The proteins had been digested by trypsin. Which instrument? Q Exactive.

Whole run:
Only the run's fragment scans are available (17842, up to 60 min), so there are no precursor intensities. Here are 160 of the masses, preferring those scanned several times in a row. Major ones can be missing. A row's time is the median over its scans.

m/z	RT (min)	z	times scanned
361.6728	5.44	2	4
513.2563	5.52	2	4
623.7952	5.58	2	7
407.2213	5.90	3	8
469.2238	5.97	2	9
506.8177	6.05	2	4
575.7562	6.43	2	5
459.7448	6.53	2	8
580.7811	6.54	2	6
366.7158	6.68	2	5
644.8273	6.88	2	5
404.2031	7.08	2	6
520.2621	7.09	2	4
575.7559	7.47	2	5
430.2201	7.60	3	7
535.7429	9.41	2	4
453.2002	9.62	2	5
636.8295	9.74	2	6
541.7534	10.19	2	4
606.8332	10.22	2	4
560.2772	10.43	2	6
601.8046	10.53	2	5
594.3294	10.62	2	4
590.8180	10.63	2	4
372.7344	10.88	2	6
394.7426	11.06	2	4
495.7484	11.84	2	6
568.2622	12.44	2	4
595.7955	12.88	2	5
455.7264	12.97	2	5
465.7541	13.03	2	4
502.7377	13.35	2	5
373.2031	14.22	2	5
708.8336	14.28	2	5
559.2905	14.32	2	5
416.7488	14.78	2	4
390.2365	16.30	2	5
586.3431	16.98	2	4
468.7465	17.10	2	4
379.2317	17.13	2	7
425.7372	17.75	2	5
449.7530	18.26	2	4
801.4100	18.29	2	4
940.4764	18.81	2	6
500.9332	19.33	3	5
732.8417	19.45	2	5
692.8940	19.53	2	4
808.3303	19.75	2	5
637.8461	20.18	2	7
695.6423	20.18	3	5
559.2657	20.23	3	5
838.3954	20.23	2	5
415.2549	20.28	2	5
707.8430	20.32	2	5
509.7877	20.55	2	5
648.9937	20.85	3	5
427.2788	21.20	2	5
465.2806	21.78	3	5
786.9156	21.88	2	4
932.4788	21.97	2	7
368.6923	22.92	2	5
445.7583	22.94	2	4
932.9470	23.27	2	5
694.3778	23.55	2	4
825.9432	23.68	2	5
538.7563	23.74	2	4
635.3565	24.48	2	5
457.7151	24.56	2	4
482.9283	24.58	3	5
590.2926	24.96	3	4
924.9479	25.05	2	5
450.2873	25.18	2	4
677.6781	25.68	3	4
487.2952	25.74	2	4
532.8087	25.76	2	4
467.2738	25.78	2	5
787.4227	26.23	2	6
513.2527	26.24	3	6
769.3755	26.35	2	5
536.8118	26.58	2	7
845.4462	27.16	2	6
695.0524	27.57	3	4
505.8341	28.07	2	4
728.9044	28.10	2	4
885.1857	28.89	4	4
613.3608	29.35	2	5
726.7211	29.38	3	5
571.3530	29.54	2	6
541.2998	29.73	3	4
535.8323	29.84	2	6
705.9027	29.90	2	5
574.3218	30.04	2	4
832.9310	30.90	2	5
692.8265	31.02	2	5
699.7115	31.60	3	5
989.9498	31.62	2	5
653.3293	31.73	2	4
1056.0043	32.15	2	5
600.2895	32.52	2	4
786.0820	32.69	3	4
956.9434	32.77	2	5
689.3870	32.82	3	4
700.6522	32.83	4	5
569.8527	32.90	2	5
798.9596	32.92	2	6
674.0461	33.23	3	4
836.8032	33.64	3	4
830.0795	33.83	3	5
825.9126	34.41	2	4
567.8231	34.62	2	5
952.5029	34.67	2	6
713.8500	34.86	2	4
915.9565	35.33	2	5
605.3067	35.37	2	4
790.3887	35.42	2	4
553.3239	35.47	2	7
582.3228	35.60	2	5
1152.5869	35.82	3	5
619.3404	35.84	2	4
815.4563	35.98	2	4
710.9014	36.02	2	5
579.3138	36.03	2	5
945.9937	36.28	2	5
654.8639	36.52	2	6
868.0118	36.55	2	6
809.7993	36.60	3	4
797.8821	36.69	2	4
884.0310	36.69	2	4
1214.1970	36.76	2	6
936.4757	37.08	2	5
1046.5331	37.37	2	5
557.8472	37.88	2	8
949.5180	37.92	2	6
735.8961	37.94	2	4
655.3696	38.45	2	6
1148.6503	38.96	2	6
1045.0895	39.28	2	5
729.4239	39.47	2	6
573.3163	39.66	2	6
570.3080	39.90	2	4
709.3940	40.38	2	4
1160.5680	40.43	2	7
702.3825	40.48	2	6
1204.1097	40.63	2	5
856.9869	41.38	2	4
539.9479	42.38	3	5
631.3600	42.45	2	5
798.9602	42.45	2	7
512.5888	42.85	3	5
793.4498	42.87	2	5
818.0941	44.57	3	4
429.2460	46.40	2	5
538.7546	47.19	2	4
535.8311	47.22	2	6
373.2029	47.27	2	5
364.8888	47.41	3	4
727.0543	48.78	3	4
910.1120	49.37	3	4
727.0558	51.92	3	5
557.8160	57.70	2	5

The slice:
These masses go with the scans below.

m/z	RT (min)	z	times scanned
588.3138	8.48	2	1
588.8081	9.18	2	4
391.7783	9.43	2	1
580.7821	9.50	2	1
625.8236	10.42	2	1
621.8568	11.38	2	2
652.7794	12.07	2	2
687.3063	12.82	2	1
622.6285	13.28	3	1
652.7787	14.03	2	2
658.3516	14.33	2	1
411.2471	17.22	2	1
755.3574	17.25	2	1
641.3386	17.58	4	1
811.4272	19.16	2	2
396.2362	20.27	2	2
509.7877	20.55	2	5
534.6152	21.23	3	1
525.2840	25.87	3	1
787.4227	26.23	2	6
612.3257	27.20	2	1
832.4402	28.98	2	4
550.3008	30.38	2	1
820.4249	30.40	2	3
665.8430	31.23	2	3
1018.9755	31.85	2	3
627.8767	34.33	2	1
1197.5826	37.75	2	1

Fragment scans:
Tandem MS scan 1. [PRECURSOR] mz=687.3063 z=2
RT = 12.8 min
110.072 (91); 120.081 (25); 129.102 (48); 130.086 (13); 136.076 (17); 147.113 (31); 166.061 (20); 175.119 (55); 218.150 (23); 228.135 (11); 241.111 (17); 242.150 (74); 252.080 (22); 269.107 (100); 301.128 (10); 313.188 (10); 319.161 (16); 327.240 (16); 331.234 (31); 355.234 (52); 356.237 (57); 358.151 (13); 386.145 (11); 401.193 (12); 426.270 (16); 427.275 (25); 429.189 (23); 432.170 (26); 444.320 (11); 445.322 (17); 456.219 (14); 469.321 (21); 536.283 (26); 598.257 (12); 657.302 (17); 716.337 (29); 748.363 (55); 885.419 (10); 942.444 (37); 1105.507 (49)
Fragment assignments:
| m/z | ion |
|---|---|
| 175.119 | y1+ +R |
| 536.283 | y4+ +VFD |
| 748.363 | y6+ +PD |
| 885.419 | y7+ +H |
| 942.444 | y8+ +G |
| 1105.507 | y9+ +Y |
| 269.107 | b2+ +MH |
| 432.170 | b3+ +Y |
| 241.111 | a2+ |
| 301.128 | int. HY |
| 358.151 | int. HYG |
| 110.072 | imm. H |
| 120.081 | imm. F |
| 136.076 | imm. Y |
Sequence: MHYGHPDVFDR 99%
Probable second peptide in the scan: SGFHIDPYHGDK (2+), giving y1+ 147.113, y3+ 319.161, b4+ 429.189, y4+ 456.219, b6+ 657.302, y6+ 716.337

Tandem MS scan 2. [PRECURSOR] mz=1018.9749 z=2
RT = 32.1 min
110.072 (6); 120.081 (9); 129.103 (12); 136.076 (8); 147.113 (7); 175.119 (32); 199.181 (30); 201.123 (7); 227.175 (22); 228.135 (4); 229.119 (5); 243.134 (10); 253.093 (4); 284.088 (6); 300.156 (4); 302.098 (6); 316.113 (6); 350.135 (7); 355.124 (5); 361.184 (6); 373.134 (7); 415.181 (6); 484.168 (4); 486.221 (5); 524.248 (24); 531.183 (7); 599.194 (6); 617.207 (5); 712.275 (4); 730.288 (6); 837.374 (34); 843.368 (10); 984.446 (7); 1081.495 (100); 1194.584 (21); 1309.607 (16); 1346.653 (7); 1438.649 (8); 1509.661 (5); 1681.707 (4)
Fragment assignments:
| m/z | ion |
|---|---|
| 175.119 | y1+ +R |
| 361.184 | y3+ +AD |
| 524.248 | y4+ +Y |
| 837.374 | y7+ +PTD |
| 984.446 | y8+ +F |
| 1081.495 | y9+ +P |
| 1194.584 | y10+ +L |
| 1309.607 | y11+ +D |
| 1438.649 | y12+ +E |
| 227.175 | b2+ +II |
| 843.368 | b8+ |
| 199.181 | a2+ |
| 201.123 | int. DL-CO |
| 229.119 | int. DL |
| 243.134 | int. IE |
| 284.088 | int. EGD-H2O |
| 300.156 | int. IEG |
| 302.098 | int. EGD |
| 316.113 | int. DAE |
| 350.135 | int. DYA |
| 373.134 | int. EGDA |
| 415.181 | int. IEGD |
| 120.081 | imm. F |
| 136.076 | imm. Y |
Sequence: IIEGDAEDLPFPTDYADR 99%

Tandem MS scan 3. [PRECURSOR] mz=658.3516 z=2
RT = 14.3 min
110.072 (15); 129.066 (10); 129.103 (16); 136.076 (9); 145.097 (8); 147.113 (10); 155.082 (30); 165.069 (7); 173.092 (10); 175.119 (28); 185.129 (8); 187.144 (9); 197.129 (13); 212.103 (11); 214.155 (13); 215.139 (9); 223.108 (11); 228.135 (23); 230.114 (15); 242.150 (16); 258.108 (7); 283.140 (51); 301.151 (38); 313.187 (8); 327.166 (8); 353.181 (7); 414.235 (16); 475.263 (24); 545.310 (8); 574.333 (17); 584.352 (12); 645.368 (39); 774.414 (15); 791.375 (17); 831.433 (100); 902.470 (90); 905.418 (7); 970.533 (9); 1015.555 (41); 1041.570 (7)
Fragment assignments:
| m/z | ion |
|---|---|
| 175.119 | y1+ +R |
| 475.263 | y4+ +SNV |
| 574.333 | y5+ +V |
| 645.368 | y6+ +A |
| 774.414 | y7+ +E |
| 831.433 | y8+ +G |
| 902.470 | y9+ +A |
| 1015.555 | y10+ +L |
| 173.092 | b2+ +AT |
| 301.151 | b3+ +Q |
| 414.235 | b4+ +L |
| 155.082 | b2-H2O+ |
| 283.140 | b3-H2O+ |
| 145.097 | a2+ |
| 129.066 | int. AG |
| 185.129 | int. LA |
| 212.103 | int. TQ-H2O |
| 214.155 | int. QL-CO |
| 230.114 | int. TQ |
| 242.150 | int. QL |
| 258.108 | int. AGE |
| 313.187 | int. QLA |
Sequence: ATQLAGEAVSNVR 99%

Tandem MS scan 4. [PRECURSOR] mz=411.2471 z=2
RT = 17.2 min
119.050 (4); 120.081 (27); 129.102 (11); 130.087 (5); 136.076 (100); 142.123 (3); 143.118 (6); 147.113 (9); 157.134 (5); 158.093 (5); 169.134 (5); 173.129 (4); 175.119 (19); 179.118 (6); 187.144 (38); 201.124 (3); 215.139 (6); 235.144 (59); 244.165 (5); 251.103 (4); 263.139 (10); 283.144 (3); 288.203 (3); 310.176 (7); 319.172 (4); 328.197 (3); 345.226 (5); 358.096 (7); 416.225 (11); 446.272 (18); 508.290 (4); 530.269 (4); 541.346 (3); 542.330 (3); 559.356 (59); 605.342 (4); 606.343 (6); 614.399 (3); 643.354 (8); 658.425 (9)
Fragment assignments:
| m/z | ion |
|---|---|
| 175.119 | y1+ +R |
| 288.203 | y2+ +I |
| 345.226 | y3+ +G |
| 446.272 | y4+ +T |
| 559.356 | y5+ +L |
| 658.425 | y6+ +V |
| 263.139 | b2+ +YV |
| 158.093 | y1-NH3+ |
| 328.197 | y3-NH3+ |
| 541.346 | y5-H2O+ |
| 542.330 | y5-NH3+ |
| 235.144 | a2+ |
| 187.144 | int. LT-CO |
| 215.139 | int. LT |
| 136.076 | imm. Y |
Sequence: YVLTGIR 99%

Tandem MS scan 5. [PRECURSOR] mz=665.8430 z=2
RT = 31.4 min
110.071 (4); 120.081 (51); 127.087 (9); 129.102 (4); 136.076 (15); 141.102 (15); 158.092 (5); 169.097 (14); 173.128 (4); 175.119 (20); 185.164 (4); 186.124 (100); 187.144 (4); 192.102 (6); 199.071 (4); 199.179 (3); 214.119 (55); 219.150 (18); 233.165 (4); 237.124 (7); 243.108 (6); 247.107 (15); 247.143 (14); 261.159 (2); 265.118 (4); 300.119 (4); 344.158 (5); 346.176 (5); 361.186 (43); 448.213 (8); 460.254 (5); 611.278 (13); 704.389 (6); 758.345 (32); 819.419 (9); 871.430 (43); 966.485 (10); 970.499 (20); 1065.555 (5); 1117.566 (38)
Fragment assignments:
| m/z | ion |
|---|---|
| 175.119 | y1+ +R |
| 448.213 | y4+ +SGE |
| 611.278 | y5+ +Y |
| 758.345 | y6+ +F |
| 871.430 | y7+ +I |
| 1117.566 | y9+ +FV |
| 214.119 | b2+ +NV |
| 361.186 | b3+ +F |
| 460.254 | b4+ +V |
| 970.499 | b8+ |
| 158.092 | y1-NH3+ |
| 344.158 | b3-NH3+ |
| 186.124 | a2+ |
| 219.150 | int. VF-CO |
| 233.165 | int. IF-CO |
| 247.143 | int. VF |
| 261.159 | int. IF |
| 120.081 | imm. F |
| 136.076 | imm. Y |
Sequence: NVFVIFYSGER 99%

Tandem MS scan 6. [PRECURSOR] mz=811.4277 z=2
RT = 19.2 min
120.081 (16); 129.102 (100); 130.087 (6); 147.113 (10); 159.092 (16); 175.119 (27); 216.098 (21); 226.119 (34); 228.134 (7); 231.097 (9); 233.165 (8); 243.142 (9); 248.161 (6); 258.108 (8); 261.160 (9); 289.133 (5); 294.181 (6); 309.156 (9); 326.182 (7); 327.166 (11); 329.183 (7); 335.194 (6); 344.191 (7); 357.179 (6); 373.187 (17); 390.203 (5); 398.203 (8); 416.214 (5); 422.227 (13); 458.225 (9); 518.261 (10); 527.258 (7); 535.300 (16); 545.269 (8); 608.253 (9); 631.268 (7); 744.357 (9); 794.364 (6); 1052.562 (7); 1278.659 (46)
Fragment assignments:
| m/z | ion |
|---|---|
| 147.113 | y1+ +K |
| 248.161 | y2+ +T |
| 335.194 | y3+ +S |
| 422.227 | y4+ +S |
| 1052.562 | y9+ |
| 1278.659 | y11+ +PE |
| 216.098 | b2+ +TN |
| 344.191 | b3+ +K |
| 129.102 | y1-H2O+ |
| 130.087 | y1-NH3+ |
| 326.182 | b3-H2O+ |
| 327.166 | b3-NH3+ |
| 518.261 | int. FQEI |
| 744.357 | int. PEFQEI |
| 120.081 | imm. F |
Sequence: TNKPEFQEILSSTK 70%; alternatively TNKPEFQEIISSTK 25%
Mass alone cannot separate the I and L versions.

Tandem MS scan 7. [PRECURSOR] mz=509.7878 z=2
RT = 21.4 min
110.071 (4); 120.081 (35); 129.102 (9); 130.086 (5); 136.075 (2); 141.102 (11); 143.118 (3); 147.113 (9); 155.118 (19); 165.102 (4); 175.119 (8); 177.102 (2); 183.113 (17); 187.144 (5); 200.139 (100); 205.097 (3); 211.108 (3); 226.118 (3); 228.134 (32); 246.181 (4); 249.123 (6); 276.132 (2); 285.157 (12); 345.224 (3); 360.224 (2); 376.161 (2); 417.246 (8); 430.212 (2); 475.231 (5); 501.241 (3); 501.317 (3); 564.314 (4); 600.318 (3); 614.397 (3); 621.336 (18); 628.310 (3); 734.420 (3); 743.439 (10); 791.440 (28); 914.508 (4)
Fragment assignments:
| m/z | ion |
|---|---|
| 147.113 | y1+ +K |
| 246.181 | y2+ +V |
| 360.224 | y3+ +N |
| 417.246 | y4+ +G |
| 564.314 | y5+ +F |
| 621.336 | y6+ +G |
| 734.420 | y7+ +I |
| 791.440 | y8+ +G |
| 228.134 | b2+ +NI |
| 285.157 | b3+ +G |
| 129.102 | y1-H2O+ |
| 130.086 | y1-NH3+ |
| 211.108 | b2-NH3+ |
| 200.139 | a2+ |
| 177.102 | int. GF-CO |
| 205.097 | int. GF |
| 376.161 | int. GFGN |
| 120.081 | imm. F |
Sequence: NIGIGFGNVK 99%

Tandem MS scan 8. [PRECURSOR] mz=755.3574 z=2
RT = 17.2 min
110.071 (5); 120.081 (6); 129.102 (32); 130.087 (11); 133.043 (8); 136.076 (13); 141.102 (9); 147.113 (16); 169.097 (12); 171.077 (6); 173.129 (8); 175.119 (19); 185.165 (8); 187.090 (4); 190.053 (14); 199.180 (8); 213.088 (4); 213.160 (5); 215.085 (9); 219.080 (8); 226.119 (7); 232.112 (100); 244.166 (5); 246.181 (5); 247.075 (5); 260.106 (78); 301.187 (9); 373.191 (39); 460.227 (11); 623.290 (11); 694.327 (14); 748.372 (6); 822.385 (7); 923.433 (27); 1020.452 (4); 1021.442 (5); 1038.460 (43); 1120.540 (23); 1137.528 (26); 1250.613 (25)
Fragment assignments:
| m/z | ion |
|---|---|
| 175.119 | y1+ +R |
| 460.227 | y4+ +GNN |
| 623.290 | y5+ +Y |
| 694.327 | y6+ +A |
| 822.385 | y7+ +Q |
| 923.433 | y8+ +T |
| 1038.460 | y9+ +D |
| 1137.528 | y10+ +V |
| 1250.613 | y11+ +L |
| 260.106 | b2+ +C(+57.02)V |
| 373.191 | b3+ +L |
| 1020.452 | y9-H2O+ |
| 1021.442 | y9-NH3+ |
| 133.043 | a1+ |
| 232.112 | a2+ |
| 185.165 | int. VL-CO |
| 213.160 | int. VL |
| 136.076 | imm. Y |
Sequence: C(+57.02)VLVDTQAYGNNR 99%

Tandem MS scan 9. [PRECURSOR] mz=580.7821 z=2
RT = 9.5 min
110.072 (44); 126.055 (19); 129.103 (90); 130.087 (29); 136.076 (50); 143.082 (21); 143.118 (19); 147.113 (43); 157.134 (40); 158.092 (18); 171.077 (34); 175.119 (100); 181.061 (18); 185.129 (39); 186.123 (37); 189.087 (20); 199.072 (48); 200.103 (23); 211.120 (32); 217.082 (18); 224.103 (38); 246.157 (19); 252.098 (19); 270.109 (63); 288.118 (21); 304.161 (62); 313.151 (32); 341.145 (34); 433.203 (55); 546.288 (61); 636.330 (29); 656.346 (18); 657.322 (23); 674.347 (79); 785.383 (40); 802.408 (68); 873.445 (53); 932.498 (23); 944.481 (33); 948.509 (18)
Fragment assignments:
| m/z | ion |
|---|---|
| 175.119 | y1+ +R |
| 304.161 | y2+ +E |
| 433.203 | y3+ +E |
| 546.288 | y4+ +I |
| 674.347 | y5+ +Q |
| 802.408 | y6+ +Q |
| 873.445 | y7+ +A |
| 944.481 | y8+ +A |
| 217.082 | b2+ +ES |
| 288.118 | b3+ +A |
| 158.092 | y1-NH3+ |
| 657.322 | y5-NH3+ |
| 785.383 | y6-NH3+ |
| 199.072 | b2-H2O+ |
| 270.109 | b3-H2O+ |
| 341.145 | b4-H2O+ |
| 189.087 | a2+ |
| 143.082 | int. AA |
| 200.103 | int. AQ |
Sequence: ESAAQQIEER 99%

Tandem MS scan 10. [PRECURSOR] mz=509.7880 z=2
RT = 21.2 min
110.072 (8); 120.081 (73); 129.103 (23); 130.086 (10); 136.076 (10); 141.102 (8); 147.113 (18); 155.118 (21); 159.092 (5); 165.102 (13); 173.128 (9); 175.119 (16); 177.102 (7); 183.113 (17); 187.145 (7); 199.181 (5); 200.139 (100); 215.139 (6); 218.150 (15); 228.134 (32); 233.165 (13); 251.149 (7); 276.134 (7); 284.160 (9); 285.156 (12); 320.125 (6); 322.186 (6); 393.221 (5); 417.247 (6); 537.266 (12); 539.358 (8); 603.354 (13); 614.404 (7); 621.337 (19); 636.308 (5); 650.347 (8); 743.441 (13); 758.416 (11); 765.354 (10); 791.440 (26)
The same precursor as scan 7 and at about the same time. Shared peaks include that scan's b2+, b3+, y1+, y4+, y6+ and y8+.
Fragment assignments:
| m/z | ion |
|---|---|
| 147.113 | y1+ +K |
| 417.247 | y4+ +GNV |
| 621.337 | y6+ +GF |
| 791.440 | y8+ +GI |
| 228.134 | b2+ +NI |
| 285.156 | b3+ +G |
| 129.103 | y1-H2O+ |
| 130.086 | y1-NH3+ |
| 200.139 | a2+ |
| 120.081 | imm. F |
Sequence: NIGIGFGNVK 98%

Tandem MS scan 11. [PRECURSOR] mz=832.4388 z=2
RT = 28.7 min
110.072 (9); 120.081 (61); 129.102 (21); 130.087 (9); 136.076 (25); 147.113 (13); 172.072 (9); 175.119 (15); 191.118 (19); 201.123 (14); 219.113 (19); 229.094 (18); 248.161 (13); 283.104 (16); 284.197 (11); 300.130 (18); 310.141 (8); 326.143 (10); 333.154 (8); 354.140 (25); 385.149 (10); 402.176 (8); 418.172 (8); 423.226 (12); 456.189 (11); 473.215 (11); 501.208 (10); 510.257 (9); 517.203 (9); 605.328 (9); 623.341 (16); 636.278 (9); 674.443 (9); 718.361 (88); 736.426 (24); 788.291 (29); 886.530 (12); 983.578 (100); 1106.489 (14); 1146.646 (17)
Fragment assignments:
| m/z | ion |
|---|---|
| 147.113 | y1+ +K |
| 248.161 | y2+ +T |
| 674.443 | y6+ |
| 886.530 | y8+ +PD |
| 983.578 | y9+ +P |
| 1146.646 | y10+ +Y |
| 219.113 | b2+ +FA |
| 333.154 | b3+ +N |
| 129.102 | y1-H2O+ |
| 130.087 | y1-NH3+ |
| 501.208 | b6-NH3+ |
| 191.118 | a2+ |
| 172.072 | int. NG |
| 201.123 | int. LS |
| 229.094 | int. NGG |
| 300.130 | int. ANGG |
| 310.141 | int. PPD |
| 423.226 | int. PPDL |
| 510.257 | int. PPDLS |
| 623.341 | int. PPDLSL |
| 120.081 | imm. F |
| 136.076 | imm. Y |
Sequence: FANGGAYPPDLSLITK 99%

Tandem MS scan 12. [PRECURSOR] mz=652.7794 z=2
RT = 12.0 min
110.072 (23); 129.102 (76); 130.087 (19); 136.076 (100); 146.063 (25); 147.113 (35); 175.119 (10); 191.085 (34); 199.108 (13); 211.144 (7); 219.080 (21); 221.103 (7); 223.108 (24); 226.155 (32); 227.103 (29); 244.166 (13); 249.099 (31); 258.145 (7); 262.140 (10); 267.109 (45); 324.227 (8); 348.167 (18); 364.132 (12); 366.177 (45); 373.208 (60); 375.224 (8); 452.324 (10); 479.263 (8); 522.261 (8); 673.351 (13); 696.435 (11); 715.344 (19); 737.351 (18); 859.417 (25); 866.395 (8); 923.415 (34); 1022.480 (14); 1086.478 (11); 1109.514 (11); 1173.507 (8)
Fragment assignments:
| m/z | ion |
|---|---|
| 147.113 | y1+ +K |
| 262.140 | y2+ +D |
| 375.224 | y3+ +L |
| 522.261 | y4+ +M(+15.99) |
| 737.351 | y6+ +SQ |
| 866.395 | y7+ +E |
| 923.415 | y8+ +G |
| 1086.478 | y9+ +Y |
| 1173.507 | y10+ +S |
| 219.080 | b2+ +MS |
| 129.102 | y1-H2O+ |
| 130.087 | y1-NH3+ |
| 673.351 | y6-CH4SO+ |
| 859.417 | y8-CH4SO+ |
| 1022.480 | y9-CH4SO+ |
| 1109.514 | y10-CH4SO+ |
| 364.132 | b3-H2O+ |
| 191.085 | a2+ |
| 136.076 | imm. Y |
Sequence: MSYGESQM(+15.99)LDK 99%

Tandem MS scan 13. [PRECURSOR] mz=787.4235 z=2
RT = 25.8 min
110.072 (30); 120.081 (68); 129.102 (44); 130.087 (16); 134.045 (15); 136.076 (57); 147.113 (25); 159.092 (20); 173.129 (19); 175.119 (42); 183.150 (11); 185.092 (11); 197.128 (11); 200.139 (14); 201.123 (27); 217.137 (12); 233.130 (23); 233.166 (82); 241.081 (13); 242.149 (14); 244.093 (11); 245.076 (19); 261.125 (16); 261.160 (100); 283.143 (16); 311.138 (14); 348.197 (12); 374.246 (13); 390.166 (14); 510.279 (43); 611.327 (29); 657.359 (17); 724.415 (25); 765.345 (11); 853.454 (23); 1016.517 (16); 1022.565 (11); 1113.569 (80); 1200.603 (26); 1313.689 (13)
Fragment assignments:
| m/z | ion |
|---|---|
| 175.119 | y1+ +R |
| 510.279 | y4+ +PTH |
| 611.327 | y5+ +T |
| 724.415 | y6+ +L |
| 853.454 | y7+ +E |
| 1016.517 | y8+ +Y |
| 1113.569 | y9+ +P |
| 1200.603 | y10+ +S |
| 1313.689 | y11+ +L |
| 261.160 | b2+ +LF |
| 374.246 | b3+ +L |
| 233.166 | a2+ |
| 173.129 | int. LS-CO |
| 185.092 | int. SP |
| 201.123 | int. LS |
| 233.130 | int. PY-CO |
| 261.125 | int. PY |
| 390.166 | int. PYE |
| 110.072 | imm. H |
| 120.081 | imm. F |
| 136.076 | imm. Y |
Sequence: LFLSPYELTPTHR 99%

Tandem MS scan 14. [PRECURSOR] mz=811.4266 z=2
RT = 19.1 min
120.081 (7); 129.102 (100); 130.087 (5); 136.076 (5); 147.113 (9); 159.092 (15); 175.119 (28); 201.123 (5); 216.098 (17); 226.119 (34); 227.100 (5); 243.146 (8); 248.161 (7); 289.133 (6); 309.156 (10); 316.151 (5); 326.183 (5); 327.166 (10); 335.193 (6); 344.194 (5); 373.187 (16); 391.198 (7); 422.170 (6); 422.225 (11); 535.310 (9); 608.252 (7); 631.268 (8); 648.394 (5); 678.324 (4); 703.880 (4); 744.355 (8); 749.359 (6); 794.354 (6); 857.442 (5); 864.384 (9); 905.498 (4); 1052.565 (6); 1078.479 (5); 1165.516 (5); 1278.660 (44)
Fragment assignments:
| m/z | ion |
|---|---|
| 147.113 | y1+ +K |
| 248.161 | y2+ +T |
| 335.193 | y3+ +S |
| 422.225 | y4+ +S |
| 535.310 | y5+ +L |
| 648.394 | y6+ +I |
| 905.498 | y8+ +QE |
| 1052.565 | y9+ +F |
| 1278.660 | y11+ +PE |
| 703.880 | y12++ +K |
| 216.098 | b2+ +TN |
| 344.194 | b3+ +K |
| 129.102 | y1-H2O+ |
| 130.087 | y1-NH3+ |
| 326.183 | b3-H2O+ |
| 327.166 | b3-NH3+ |
| 744.355 | int. PEFQEI |
| 120.081 | imm. F |
Sequence: TNKPEFQEILSSTK 70%; alternatively TNKPEFQEIISSTK 25%
Mass alone cannot separate the I and L versions.

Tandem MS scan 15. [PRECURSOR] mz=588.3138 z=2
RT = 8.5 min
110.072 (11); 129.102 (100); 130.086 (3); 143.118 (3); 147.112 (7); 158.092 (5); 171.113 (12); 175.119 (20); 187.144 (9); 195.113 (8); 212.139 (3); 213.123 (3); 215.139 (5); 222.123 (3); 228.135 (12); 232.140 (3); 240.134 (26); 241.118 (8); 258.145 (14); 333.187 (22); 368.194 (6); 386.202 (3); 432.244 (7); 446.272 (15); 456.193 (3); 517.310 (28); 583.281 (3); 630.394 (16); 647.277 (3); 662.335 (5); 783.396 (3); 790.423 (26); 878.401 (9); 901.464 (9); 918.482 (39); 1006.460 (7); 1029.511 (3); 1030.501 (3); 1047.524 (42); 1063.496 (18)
Fragment assignments:
| m/z | ion |
|---|---|
| 175.119 | y1+ +R |
| 333.187 | y3+ +GT |
| 446.272 | y4+ +L |
| 517.310 | y5+ +A |
| 630.394 | y6+ +L |
| 790.423 | y7+ +C(+57.02) |
| 918.482 | y8+ +Q |
| 1047.524 | y9+ +E |
| 258.145 | b2+ +KE |
| 386.202 | b3+ +Q |
| 158.092 | y1-NH3+ |
| 901.464 | y8-NH3+ |
| 1029.511 | y9-H2O+ |
| 1030.501 | y9-NH3+ |
| 240.134 | b2-H2O+ |
| 241.118 | b2-NH3+ |
| 368.194 | b3-H2O+ |
| 143.118 | int. LG-CO |
| 171.113 | int. LG |
Sequence: KEQC(+57.02)LALGTR 99%

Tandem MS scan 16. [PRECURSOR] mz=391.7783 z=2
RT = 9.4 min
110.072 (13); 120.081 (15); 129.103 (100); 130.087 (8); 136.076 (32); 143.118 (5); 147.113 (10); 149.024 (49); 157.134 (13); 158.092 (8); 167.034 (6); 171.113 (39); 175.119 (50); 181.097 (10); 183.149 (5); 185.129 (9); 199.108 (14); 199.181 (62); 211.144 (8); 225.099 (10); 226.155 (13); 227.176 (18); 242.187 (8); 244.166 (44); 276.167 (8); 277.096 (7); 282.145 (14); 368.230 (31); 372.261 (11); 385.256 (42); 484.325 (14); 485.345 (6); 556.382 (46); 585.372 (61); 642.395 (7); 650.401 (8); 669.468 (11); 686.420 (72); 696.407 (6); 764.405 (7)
Fragment assignments:
| m/z | ion |
|---|---|
| 147.113 | y1+ +K |
| 244.166 | y2+ +P |
| 372.261 | y3+ +K |
| 485.345 | y4+ +L |
| 556.382 | y5+ +A |
| 669.468 | y6+ +L |
| 227.176 | b2+ +LL |
| 129.103 | y1-H2O+ |
| 130.087 | y1-NH3+ |
| 226.155 | y2-H2O+ |
| 199.181 | a2+ |
Sequence: LLALKPK 95%

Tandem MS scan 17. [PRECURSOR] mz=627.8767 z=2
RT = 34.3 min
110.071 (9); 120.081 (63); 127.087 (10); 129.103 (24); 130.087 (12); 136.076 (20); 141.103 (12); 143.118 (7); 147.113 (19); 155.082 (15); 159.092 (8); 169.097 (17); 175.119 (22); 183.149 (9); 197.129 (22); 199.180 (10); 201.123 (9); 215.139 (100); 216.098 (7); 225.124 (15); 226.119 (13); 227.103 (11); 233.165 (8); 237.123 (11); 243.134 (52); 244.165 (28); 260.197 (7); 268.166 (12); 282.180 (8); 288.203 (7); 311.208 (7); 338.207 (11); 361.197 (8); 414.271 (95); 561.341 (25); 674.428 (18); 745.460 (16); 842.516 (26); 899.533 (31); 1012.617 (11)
Fragment assignments:
| m/z | ion |
|---|---|
| 147.113 | y1+ +K |
| 260.197 | y2+ +L |
| 414.271 | y4+ +PG |
| 561.341 | y5+ +F |
| 674.428 | y6+ +L |
| 745.460 | y7+ +A |
| 842.516 | y8+ +P |
| 899.533 | y9+ +G |
| 1012.617 | y10+ +L |
| 243.134 | b2+ +EL |
| 129.103 | y1-H2O+ |
| 130.087 | y1-NH3+ |
| 225.124 | b2-H2O+ |
| 338.207 | b3-H2O+ |
| 215.139 | a2+ |
| 127.087 | int. GP-CO |
| 141.103 | int. PA-CO |
| 155.082 | int. GP |
| 169.097 | int. PA |
| 226.119 | int. GPA |
| 268.166 | int. LGP |
| 282.180 | int. PAL |
| 120.081 | imm. F |
Sequence: ELLGPALFPGLK 99%

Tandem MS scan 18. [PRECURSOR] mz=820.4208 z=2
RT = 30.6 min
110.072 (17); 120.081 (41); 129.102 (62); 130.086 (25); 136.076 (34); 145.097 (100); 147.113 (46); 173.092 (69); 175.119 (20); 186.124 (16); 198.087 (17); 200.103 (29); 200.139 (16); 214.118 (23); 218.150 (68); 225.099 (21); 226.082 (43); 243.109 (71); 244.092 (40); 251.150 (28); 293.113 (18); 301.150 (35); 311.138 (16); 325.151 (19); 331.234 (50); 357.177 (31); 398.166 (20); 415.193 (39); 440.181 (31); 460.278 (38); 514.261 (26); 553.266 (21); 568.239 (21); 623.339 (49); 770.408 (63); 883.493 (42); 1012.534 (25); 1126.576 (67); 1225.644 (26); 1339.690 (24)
Fragment assignments:
| m/z | ion |
|---|---|
| 147.113 | y1+ +K |
| 218.150 | y2+ +A |
| 331.234 | y3+ +I |
| 460.278 | y4+ +E |
| 623.339 | y5+ +Y |
| 770.408 | y6+ +F |
| 883.493 | y7+ +L |
| 1012.534 | y8+ +E |
| 1126.576 | y9+ +N |
| 1225.644 | y10+ +V |
| 1339.690 | y11+ +N |
| 173.092 | b2+ +TA |
| 301.150 | b3+ +Q |
| 415.193 | b4+ +N |
| 514.261 | b5+ +V |
| 129.102 | y1-H2O+ |
| 130.086 | y1-NH3+ |
| 200.139 | y2-H2O+ |
| 398.166 | b4-NH3+ |
| 145.097 | a2+ |
| 186.124 | int. NV-CO |
| 200.103 | int. AQ |
| 214.118 | int. NV |
| 226.082 | int. NE-H2O |
| 243.109 | int. QN |
| 244.092 | int. NE |
| 293.113 | int. YE |
| 311.138 | int. FY |
| 357.177 | int. NEL |
| 440.181 | int. FYE |
| 553.266 | int. ELFY |
| 120.081 | imm. F |
| 136.076 | imm. Y |
Sequence: TAQNVNELFYEIAK 99%

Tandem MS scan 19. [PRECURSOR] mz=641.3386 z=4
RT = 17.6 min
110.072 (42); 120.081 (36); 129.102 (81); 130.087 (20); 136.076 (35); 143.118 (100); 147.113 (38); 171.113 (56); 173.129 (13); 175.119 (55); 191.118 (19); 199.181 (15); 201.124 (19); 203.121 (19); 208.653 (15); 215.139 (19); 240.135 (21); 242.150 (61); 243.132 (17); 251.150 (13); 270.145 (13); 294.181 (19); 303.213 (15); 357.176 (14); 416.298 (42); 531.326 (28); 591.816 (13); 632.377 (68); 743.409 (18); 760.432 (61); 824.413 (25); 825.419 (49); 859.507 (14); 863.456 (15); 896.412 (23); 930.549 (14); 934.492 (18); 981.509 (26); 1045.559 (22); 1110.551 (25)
Fragment assignments:
| m/z | ion |
|---|---|
| 175.119 | y1+ +R |
| 303.213 | y2+ +K |
| 416.298 | y3+ +L |
| 208.653 | y3++ |
| 531.326 | y4+ +D |
| 632.377 | y5+ +T |
| 760.432 | y6+ +Q |
| 859.507 | y7+ +V |
| 930.549 | y8+ +A |
| 1045.559 | y9+ +D |
| 591.816 | y10++ +H |
| 242.150 | b3+ +AGL |
| 743.409 | y6-NH3+ |
| 110.072 | imm. H |
Sequence: AGLLEQ(+0.98)KEM(+15.99)LHLHDAVQTDLKR 70%; alternatively AGLLEQKEM(+15.99)LHLHDAVQTDLKR via the M+1 peak 15%
A deamidated peptide is hard to tell from a heavier isotope of the unmodified one.

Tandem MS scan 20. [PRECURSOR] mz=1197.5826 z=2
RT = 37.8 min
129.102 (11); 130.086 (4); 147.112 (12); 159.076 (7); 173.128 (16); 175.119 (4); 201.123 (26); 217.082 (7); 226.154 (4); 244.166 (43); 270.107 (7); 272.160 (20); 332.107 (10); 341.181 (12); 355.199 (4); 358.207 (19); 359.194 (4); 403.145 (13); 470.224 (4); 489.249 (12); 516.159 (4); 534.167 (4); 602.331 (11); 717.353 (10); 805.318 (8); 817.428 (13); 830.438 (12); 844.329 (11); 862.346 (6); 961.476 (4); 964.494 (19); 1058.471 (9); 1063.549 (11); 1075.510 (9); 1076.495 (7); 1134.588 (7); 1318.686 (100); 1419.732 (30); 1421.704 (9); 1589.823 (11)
Fragment assignments:
| m/z | ion |
|---|---|
| 147.112 | y1+ +K |
| 244.166 | y2+ +P |
| 358.207 | y3+ +N |
| 489.249 | y4+ +M |
| 602.331 | y5+ +I |
| 817.428 | y7+ +SQ |
| 964.494 | y8+ +F |
| 1063.549 | y9+ +V |
| 1134.588 | y10+ +A |
| 1318.686 | y12+ +PS |
| 1419.732 | y13+ +T |
| 1589.823 | y15+ +GL |
| 201.123 | b2+ +SL |
| 272.160 | b3+ +A |
| 359.194 | b4+ +S |
| 805.318 | b8+ |
| 862.346 | b9+ +G |
| 1076.495 | b11+ +LT |
| 129.102 | y1-H2O+ |
| 130.086 | y1-NH3+ |
| 226.154 | y2-H2O+ |
| 341.181 | b4-H2O+ |
| 470.224 | b5-H2O+ |
| 844.329 | b9-H2O+ |
| 1058.471 | b11-H2O+ |
| 173.128 | a2+ |
| 159.076 | int. AS |
| 217.082 | int. SE |
| 332.107 | int. SED |
| 355.199 | int. PSAV |
| 403.145 | int. ASED |
Sequence: SLASEDSDGLTPSAVFSQIMNPK 99%

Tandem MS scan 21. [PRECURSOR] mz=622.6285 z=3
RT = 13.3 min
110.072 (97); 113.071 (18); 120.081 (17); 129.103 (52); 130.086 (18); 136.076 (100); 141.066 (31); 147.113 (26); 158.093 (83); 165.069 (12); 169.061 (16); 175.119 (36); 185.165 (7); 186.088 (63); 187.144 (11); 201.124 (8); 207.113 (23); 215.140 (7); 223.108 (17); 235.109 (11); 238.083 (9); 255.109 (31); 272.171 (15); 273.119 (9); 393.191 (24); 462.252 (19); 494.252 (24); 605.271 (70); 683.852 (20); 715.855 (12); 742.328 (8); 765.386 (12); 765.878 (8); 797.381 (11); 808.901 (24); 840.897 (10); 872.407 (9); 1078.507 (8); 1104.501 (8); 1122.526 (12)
Fragment assignments:
| m/z | ion |
|---|---|
| 175.119 | y1+ +R |
| 272.171 | y2+ +P |
| 494.252 | y7++ |
| 715.855 | y12++ |
| 797.381 | y13++ +Y |
| 840.897 | y14++ +S |
| 186.088 | b2+ +NA |
| 273.119 | b3+ +S |
| 462.252 | y7-CH4SO++ |
| 683.852 | y12-CH4SO++ |
| 765.386 | y13-CH4SO++ |
| 808.901 | y14-CH4SO++ |
| 169.061 | b2-NH3+ |
| 255.109 | b3-H2O+ |
| 158.093 | a2+ |
| 201.124 | int. LS |
| 110.072 | imm. H |
| 120.081 | imm. F |
| 136.076 | imm. Y |
Sequence: NASYGALSDHQFM(+15.99)RPR 90%

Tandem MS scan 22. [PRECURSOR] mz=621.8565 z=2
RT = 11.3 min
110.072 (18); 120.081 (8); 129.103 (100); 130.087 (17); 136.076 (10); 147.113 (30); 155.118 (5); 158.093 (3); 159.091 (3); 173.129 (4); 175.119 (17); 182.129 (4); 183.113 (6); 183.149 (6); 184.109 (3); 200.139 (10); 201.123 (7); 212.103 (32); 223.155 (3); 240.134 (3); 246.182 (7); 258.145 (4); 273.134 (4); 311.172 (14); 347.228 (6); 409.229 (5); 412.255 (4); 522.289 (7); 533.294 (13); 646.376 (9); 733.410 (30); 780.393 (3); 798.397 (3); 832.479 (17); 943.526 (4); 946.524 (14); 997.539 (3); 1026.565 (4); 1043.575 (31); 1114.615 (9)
Fragment assignments:
| m/z | ion |
|---|---|
| 147.113 | y1+ +K |
| 246.182 | y2+ +V |
| 347.228 | y3+ +T |
| 533.294 | y5+ +GE |
| 646.376 | y6+ +L |
| 733.410 | y7+ +S |
| 832.479 | y8+ +V |
| 946.524 | y9+ +N |
| 1043.575 | y10+ +P |
| 522.289 | y10++ |
| 1114.615 | y11+ +A |
| 200.139 | b2+ +KA |
| 997.539 | b10+ |
| 129.103 | y1-H2O+ |
| 130.087 | y1-NH3+ |
| 182.129 | b2-H2O+ |
| 183.113 | b2-NH3+ |
| 173.129 | int. SL-CO |
| 184.109 | int. PN-CO |
| 201.123 | int. SL |
| 212.103 | int. PN |
| 240.134 | int. SLG-H2O |
| 258.145 | int. SLG |
| 311.172 | int. PNV |
Sequence: KAPNVSLGETVK 99%

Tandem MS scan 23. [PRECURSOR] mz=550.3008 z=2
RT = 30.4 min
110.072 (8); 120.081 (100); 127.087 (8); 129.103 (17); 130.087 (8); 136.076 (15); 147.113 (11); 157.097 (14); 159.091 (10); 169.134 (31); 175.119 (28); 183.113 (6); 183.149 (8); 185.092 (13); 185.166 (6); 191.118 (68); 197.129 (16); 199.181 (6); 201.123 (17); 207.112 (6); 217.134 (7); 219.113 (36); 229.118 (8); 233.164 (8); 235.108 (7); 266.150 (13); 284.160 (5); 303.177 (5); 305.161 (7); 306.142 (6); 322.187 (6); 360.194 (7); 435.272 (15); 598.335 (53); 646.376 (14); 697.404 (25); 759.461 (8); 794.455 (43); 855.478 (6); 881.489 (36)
Fragment assignments:
| m/z | ion |
|---|---|
| 175.119 | y1+ +R |
| 322.187 | y2+ +F |
| 435.272 | y3+ +I |
| 598.335 | y4+ +Y |
| 697.404 | y5+ +V |
| 794.455 | y6+ +P |
| 881.489 | y7+ +S |
| 219.113 | b2+ +AF |
| 306.142 | b3+ +S |
| 305.161 | y2-NH3+ |
| 191.118 | a2+ |
| 157.097 | int. SP-CO |
| 169.134 | int. PV-CO |
| 185.092 | int. SP |
| 197.129 | int. PV |
| 207.112 | int. FS-CO |
| 235.108 | int. FS |
| 266.150 | int. SPV-H2O |
| 284.160 | int. SPV |
| 360.194 | int. PVY |
| 120.081 | imm. F |
| 136.076 | imm. Y |
Sequence: AFSPVYIFR 99%

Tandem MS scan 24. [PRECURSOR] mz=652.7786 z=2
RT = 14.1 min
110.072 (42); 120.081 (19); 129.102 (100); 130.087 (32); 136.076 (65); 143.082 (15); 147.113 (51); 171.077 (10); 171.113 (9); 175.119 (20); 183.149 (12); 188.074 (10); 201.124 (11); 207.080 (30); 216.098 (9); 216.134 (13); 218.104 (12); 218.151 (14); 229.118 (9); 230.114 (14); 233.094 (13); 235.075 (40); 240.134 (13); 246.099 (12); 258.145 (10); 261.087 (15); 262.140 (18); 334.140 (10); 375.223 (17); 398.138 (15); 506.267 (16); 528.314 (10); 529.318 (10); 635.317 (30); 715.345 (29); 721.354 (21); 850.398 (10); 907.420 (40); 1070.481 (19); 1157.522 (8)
The same precursor as scan 12, but 2 min later. A modification may sit on another residue here, which would move the fragments between the two sites. The peaks in common include that scan's y1+, y2+ and y3+.
Fragment assignments:
| m/z | ion |
|---|---|
| 147.113 | y1+ +K |
| 262.140 | y2+ +D |
| 375.223 | y3+ +L |
| 506.267 | y4+ +M |
| 721.354 | y6+ +SQ |
| 850.398 | y7+ +E |
| 907.420 | y8+ +G |
| 1070.481 | y9+ +Y |
| 1157.522 | y10+ +S |
| 235.075 | b2+ +M(+15.99)S |
| 398.138 | b3+ +Y |
| 129.102 | y1-H2O+ |
| 130.087 | y1-NH3+ |
| 171.077 | b2-CH4SO+ |
| 334.140 | b3-CH4SO+ |
| 207.080 | a2+ |
| 201.124 | int. LD-CO |
| 216.098 | int. SQ |
| 229.118 | int. LD |
| 136.076 | imm. Y |
Sequence: M(+15.99)SYGESQMLDK 99%

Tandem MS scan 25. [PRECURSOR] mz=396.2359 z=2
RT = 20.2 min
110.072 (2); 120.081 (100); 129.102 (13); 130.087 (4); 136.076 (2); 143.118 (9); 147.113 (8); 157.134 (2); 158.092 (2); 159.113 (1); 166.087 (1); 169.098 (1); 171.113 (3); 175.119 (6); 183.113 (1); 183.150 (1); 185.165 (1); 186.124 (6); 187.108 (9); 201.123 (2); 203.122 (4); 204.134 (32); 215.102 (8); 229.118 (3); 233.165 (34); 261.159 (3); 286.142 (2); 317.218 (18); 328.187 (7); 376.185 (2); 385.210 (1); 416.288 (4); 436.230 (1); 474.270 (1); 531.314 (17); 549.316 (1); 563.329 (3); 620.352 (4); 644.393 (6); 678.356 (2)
Fragment assignments:
| m/z | ion |
|---|---|
| 147.113 | y1+ +K |
| 204.134 | y2+ +G |
| 317.218 | y3+ +I |
| 416.288 | y4+ +V |
| 531.314 | y5+ +D |
| 644.393 | y6+ +I |
| 261.159 | b2+ +FI |
| 376.185 | b3+ +D |
| 129.102 | y1-H2O+ |
| 130.087 | y1-NH3+ |
| 186.124 | y2-H2O+ |
| 187.108 | y2-NH3+ |
| 233.165 | a2+ |
| 143.118 | int. IG-CO |
| 171.113 | int. IG |
| 201.123 | int. ID-CO |
| 215.102 | int. DV |
| 229.118 | int. ID |
| 328.187 | int. IDV |
| 385.210 | int. DVIG |
| 120.081 | imm. F |
Sequence: FIDVIGK 95%

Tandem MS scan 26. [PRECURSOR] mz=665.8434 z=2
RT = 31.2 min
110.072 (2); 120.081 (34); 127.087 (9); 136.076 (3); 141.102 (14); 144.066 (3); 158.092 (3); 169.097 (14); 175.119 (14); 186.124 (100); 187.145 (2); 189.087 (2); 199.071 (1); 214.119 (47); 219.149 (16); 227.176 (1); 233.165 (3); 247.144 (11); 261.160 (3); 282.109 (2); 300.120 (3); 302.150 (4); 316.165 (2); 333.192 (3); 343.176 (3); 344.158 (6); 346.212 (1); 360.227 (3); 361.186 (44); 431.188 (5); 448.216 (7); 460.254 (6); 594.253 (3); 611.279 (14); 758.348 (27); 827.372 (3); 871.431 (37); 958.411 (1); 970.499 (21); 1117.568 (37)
The same precursor as scan 5 and at about the same time. The peaks in common include that scan's b4+, b8+, y1+, y4+, y5+, y6+, y7+ and y9+.
Fragment assignments:
| m/z | ion |
|---|---|
| 175.119 | y1+ +R |
| 448.216 | y4+ +SGE |
| 611.279 | y5+ +Y |
| 758.348 | y6+ +F |
| 871.431 | y7+ +I |
| 1117.568 | y9+ +FV |
| 214.119 | b2+ +NV |
| 361.186 | b3+ +F |
| 460.254 | b4+ +V |
| 970.499 | b8+ |
| 158.092 | y1-NH3+ |
| 431.188 | y4-NH3+ |
| 594.253 | y5-NH3+ |
| 343.176 | b3-H2O+ |
| 344.158 | b3-NH3+ |
| 186.124 | a2+ |
| 333.192 | a3+ |
| 219.149 | int. VF-CO |
| 233.165 | int. IF-CO |
| 247.144 | int. VF |
| 261.160 | int. IF |
| 346.212 | int. VFV |
| 360.227 | int. FVI |
| 120.081 | imm. F |
| 136.076 | imm. Y |
Sequence: NVFVIFYSGER 99%

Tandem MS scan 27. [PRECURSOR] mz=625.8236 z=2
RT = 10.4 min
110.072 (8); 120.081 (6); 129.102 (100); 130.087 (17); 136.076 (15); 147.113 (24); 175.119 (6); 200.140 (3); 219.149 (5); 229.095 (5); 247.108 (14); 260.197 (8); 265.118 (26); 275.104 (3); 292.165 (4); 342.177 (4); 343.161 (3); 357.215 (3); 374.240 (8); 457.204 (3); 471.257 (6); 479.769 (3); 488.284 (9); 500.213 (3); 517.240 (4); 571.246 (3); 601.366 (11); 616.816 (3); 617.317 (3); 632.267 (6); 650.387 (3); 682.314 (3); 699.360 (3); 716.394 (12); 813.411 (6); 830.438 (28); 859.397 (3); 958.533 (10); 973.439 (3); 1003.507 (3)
Fragment assignments:
| m/z | ion |
|---|---|
| 147.113 | y1+ +K |
| 260.197 | y2+ +L |
| 374.240 | y3+ +N |
| 488.284 | y4+ +N |
| 601.366 | y5+ +L |
| 716.394 | y6+ +D |
| 830.438 | y7+ +N |
| 958.533 | y8+ +K |
| 479.769 | y8++ |
| 129.102 | y1-H2O+ |
| 130.087 | y1-NH3+ |
| 357.215 | y3-NH3+ |
| 471.257 | y4-NH3+ |
| 813.411 | y7-NH3+ |
| 275.104 | b2-H2O+ |
| 517.240 | b4-H2O+ |
| 632.267 | b5-H2O+ |
| 859.397 | b7-H2O+ |
| 973.439 | b8-H2O+ |
| 265.118 | a2+ |
| 616.816 | precursor-H2O++ |
| 229.095 | int. NN |
| 292.165 | int. YK |
| 342.177 | int. LNN |
| 343.161 | int. NDL |
| 457.204 | int. NDLN |
| 136.076 | imm. Y |
| 617.317 | precursor-H2O++ isotope |
Sequence: EYKNDLNNLK 99%

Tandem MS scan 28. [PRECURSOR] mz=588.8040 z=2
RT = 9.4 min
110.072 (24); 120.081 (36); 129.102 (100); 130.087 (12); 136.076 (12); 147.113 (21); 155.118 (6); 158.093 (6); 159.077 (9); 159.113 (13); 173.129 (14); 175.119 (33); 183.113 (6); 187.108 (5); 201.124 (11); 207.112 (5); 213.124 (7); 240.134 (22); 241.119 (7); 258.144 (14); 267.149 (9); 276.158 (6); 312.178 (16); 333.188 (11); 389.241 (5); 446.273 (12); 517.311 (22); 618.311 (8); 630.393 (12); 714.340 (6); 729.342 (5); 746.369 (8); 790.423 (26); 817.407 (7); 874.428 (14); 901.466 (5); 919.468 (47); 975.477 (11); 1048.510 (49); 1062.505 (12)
Compared with scan 15, the neutral mass is about 0.98 Da heavier. Shared peaks include that scan's b2+, y1+, y3+, y4+, y5+, y6+ and y7+. Moved by the same mass: that scan's y8+ to 919.468, y9+ to 1048.510.
Fragment assignments:
| m/z | ion |
|---|---|
| 175.119 | y1+ +R |
| 333.188 | y3+ +GT |
| 446.273 | y4+ +L |
| 517.311 | y5+ +A |
| 630.393 | y6+ +L |
| 790.423 | y7+ +C(+57.02) |
| 919.468 | y8+ +Q(+0.98) |
| 1048.510 | y9+ +E |
| 258.144 | b2+ +KE |
| 158.093 | y1-NH3+ |
| 901.466 | y8-H2O+ |
| 240.134 | b2-H2O+ |
| 241.119 | b2-NH3+ |
| 159.077 | int. GT |
Sequence: KEQ(+0.98)C(+57.02)LALGTR 99%

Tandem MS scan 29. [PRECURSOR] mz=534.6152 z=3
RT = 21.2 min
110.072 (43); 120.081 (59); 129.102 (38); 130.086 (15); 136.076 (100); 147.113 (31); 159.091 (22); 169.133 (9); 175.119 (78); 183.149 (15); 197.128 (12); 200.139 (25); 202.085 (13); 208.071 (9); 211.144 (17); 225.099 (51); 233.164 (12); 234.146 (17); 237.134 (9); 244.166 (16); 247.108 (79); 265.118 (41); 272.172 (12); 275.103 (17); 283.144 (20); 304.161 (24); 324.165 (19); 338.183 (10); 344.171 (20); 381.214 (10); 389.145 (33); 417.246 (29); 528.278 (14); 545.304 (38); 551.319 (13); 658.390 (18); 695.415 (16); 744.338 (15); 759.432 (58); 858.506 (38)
Fragment assignments:
| m/z | ion |
|---|---|
| 175.119 | y1+ +R |
| 304.161 | y2+ +E |
| 417.246 | y3+ +I |
| 545.304 | y4+ +Q |
| 658.390 | y5+ +I |
| 759.432 | y6+ +T |
| 858.506 | y7+ +V |
| 744.338 | b6+ |
| 528.278 | y4-NH3+ |
| 275.103 | b2-H2O+ |
| 389.145 | b3-H2O+ |
| 265.118 | a2+ |
| 225.099 | int. SH |
| 237.134 | int. HV |
| 324.165 | int. SHV |
| 338.183 | int. ISH |
| 110.072 | imm. H |
| 136.076 | imm. Y |
Sequence: EYNISHVTIQIER 99%

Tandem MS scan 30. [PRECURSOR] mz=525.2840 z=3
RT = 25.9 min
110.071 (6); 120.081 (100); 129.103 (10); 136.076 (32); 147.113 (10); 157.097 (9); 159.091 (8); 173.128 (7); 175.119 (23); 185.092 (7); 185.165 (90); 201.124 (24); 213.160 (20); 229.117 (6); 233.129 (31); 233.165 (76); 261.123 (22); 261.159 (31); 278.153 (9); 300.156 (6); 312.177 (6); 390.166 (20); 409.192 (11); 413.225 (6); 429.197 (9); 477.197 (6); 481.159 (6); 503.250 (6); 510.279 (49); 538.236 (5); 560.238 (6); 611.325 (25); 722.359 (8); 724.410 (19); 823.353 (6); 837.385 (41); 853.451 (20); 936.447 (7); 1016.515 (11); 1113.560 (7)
Same neutral mass as scan 13, at another charge and at about the same time. Shared peaks include scan 13's b2+, y1+, y4+, y5+, y6+, y7+, y8+ and y9+.
Fragment assignments:
| m/z | ion |
|---|---|
| 175.119 | y1+ +R |
| 312.177 | y2+ +H |
| 413.225 | y3+ +T |
| 510.279 | y4+ +P |
| 611.325 | y5+ +T |
| 724.410 | y6+ +L |
| 853.451 | y7+ +E |
| 1016.515 | y8+ +Y |
| 1113.560 | y9+ +P |
| 261.159 | b2+ +LF |
| 233.165 | a2+ |
| 157.097 | int. SP-CO |
| 173.128 | int. LS-CO |
| 185.092 | int. SP |
| 201.124 | int. LS |
| 233.129 | int. PY-CO |
| 261.123 | int. PY |
| 300.156 | int. TPT |
| 390.166 | int. PYE |
| 477.197 | int. SPYE |
| 503.250 | int. PYEL |
| 110.071 | imm. H |
| 120.081 | imm. F |
| 136.076 | imm. Y |
Sequence: LFLSPYELTPTHR 99%

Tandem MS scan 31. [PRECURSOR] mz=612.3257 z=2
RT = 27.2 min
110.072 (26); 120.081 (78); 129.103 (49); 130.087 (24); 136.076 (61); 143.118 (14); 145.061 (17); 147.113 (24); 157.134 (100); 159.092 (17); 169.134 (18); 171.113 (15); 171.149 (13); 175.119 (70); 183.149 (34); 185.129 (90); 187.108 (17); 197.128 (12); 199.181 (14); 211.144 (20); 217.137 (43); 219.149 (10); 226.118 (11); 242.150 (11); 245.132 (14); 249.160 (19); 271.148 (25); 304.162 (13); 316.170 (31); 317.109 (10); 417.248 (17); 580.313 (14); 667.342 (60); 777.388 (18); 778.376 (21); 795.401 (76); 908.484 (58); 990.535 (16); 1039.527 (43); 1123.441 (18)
Fragment assignments:
| m/z | ion |
|---|---|
| 175.119 | y1+ +R |
| 304.162 | y2+ +E |
| 417.248 | y3+ +L |
| 580.313 | y4+ +Y |
| 667.342 | y5+ +S |
| 795.401 | y6+ +Q |
| 908.484 | y7+ +L |
| 1039.527 | y8+ +M |
| 185.129 | b2+ +AL |
| 316.170 | b3+ +M |
| 777.388 | y6-H2O+ |
| 778.376 | y6-NH3+ |
| 157.134 | a2+ |
| 217.137 | int. LM-CO |
| 242.150 | int. LQ |
| 245.132 | int. LM |
| 136.076 | imm. Y |
Sequence: ALMLQSYLER 99%

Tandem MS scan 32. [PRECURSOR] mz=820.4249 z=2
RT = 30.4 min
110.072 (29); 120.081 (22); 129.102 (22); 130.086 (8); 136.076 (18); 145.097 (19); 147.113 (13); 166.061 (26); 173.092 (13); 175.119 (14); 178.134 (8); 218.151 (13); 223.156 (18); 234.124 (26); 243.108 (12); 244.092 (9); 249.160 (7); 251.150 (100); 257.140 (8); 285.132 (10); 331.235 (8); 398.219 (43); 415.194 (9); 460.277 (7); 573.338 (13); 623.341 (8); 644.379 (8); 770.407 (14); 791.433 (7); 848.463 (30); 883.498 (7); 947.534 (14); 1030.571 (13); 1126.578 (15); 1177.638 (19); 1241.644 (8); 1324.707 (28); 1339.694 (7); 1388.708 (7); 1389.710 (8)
Same precursor as scan 18 and at about the same time. Shared peaks include scan 18's y2+, y3+, y4+, y5+, y6+, y7+, y9+ and y11+.
Fragment assignments:
| m/z | ion |
|---|---|
| 147.113 | y1+ +K |
| 218.151 | y2+ +A |
| 331.235 | y3+ +I |
| 460.277 | y4+ +E |
| 623.341 | y5+ +Y |
| 770.407 | y6+ +F |
| 883.498 | y7+ +L |
| 1126.578 | y9+ +NE |
| 1339.694 | y11+ +NV |
| 173.092 | b2+ +TA |
| 415.194 | b4+ +QN |
| 129.102 | y1-H2O+ |
| 130.086 | y1-NH3+ |
| 145.097 | a2+ |
| 120.081 | imm. F |
| 136.076 | imm. Y |
Sequence: TAQNVNELFYEIAK 90%

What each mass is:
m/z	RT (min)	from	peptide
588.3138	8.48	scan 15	KEQC(+57.02)LALGTR
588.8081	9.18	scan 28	KEQ(+0.98)C(+57.02)LALGTR
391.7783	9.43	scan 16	LLALKPK
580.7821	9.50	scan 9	ESAAQQIEER
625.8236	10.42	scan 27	EYKNDLNNLK
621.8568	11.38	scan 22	KAPNVSLGETVK
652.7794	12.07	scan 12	MSYGESQM(+15.99)LDK
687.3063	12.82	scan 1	MHYGHPDVFDR
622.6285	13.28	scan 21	NASYGALSDHQFM(+15.99)RPR
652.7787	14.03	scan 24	M(+15.99)SYGESQMLDK
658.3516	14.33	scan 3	ATQLAGEAVSNVR
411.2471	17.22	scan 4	YVLTGIR
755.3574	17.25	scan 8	C(+57.02)VLVDTQAYGNNR
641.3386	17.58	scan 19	AGLLEQ(+0.98)KEM(+15.99)LHLHDAVQTDLKR (uncertain)
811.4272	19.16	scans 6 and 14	TNKPEFQEILSSTK (I or L uncertain)
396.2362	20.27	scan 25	FIDVIGK
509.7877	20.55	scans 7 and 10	NIGIGFGNVK
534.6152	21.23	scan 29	EYNISHVTIQIER
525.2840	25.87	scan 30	LFLSPYELTPTHR
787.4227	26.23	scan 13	LFLSPYELTPTHR
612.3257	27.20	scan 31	ALMLQSYLER
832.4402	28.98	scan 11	FANGGAYPPDLSLITK
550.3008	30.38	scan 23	AFSPVYIFR
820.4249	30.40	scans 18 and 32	TAQNVNELFYEIAK
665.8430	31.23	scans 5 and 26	NVFVIFYSGER
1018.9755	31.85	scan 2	IIEGDAEDLPFPTDYADR
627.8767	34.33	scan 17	ELLGPALFPGLK
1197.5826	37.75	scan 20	SLASEDSDGLTPSAVFSQIMNPK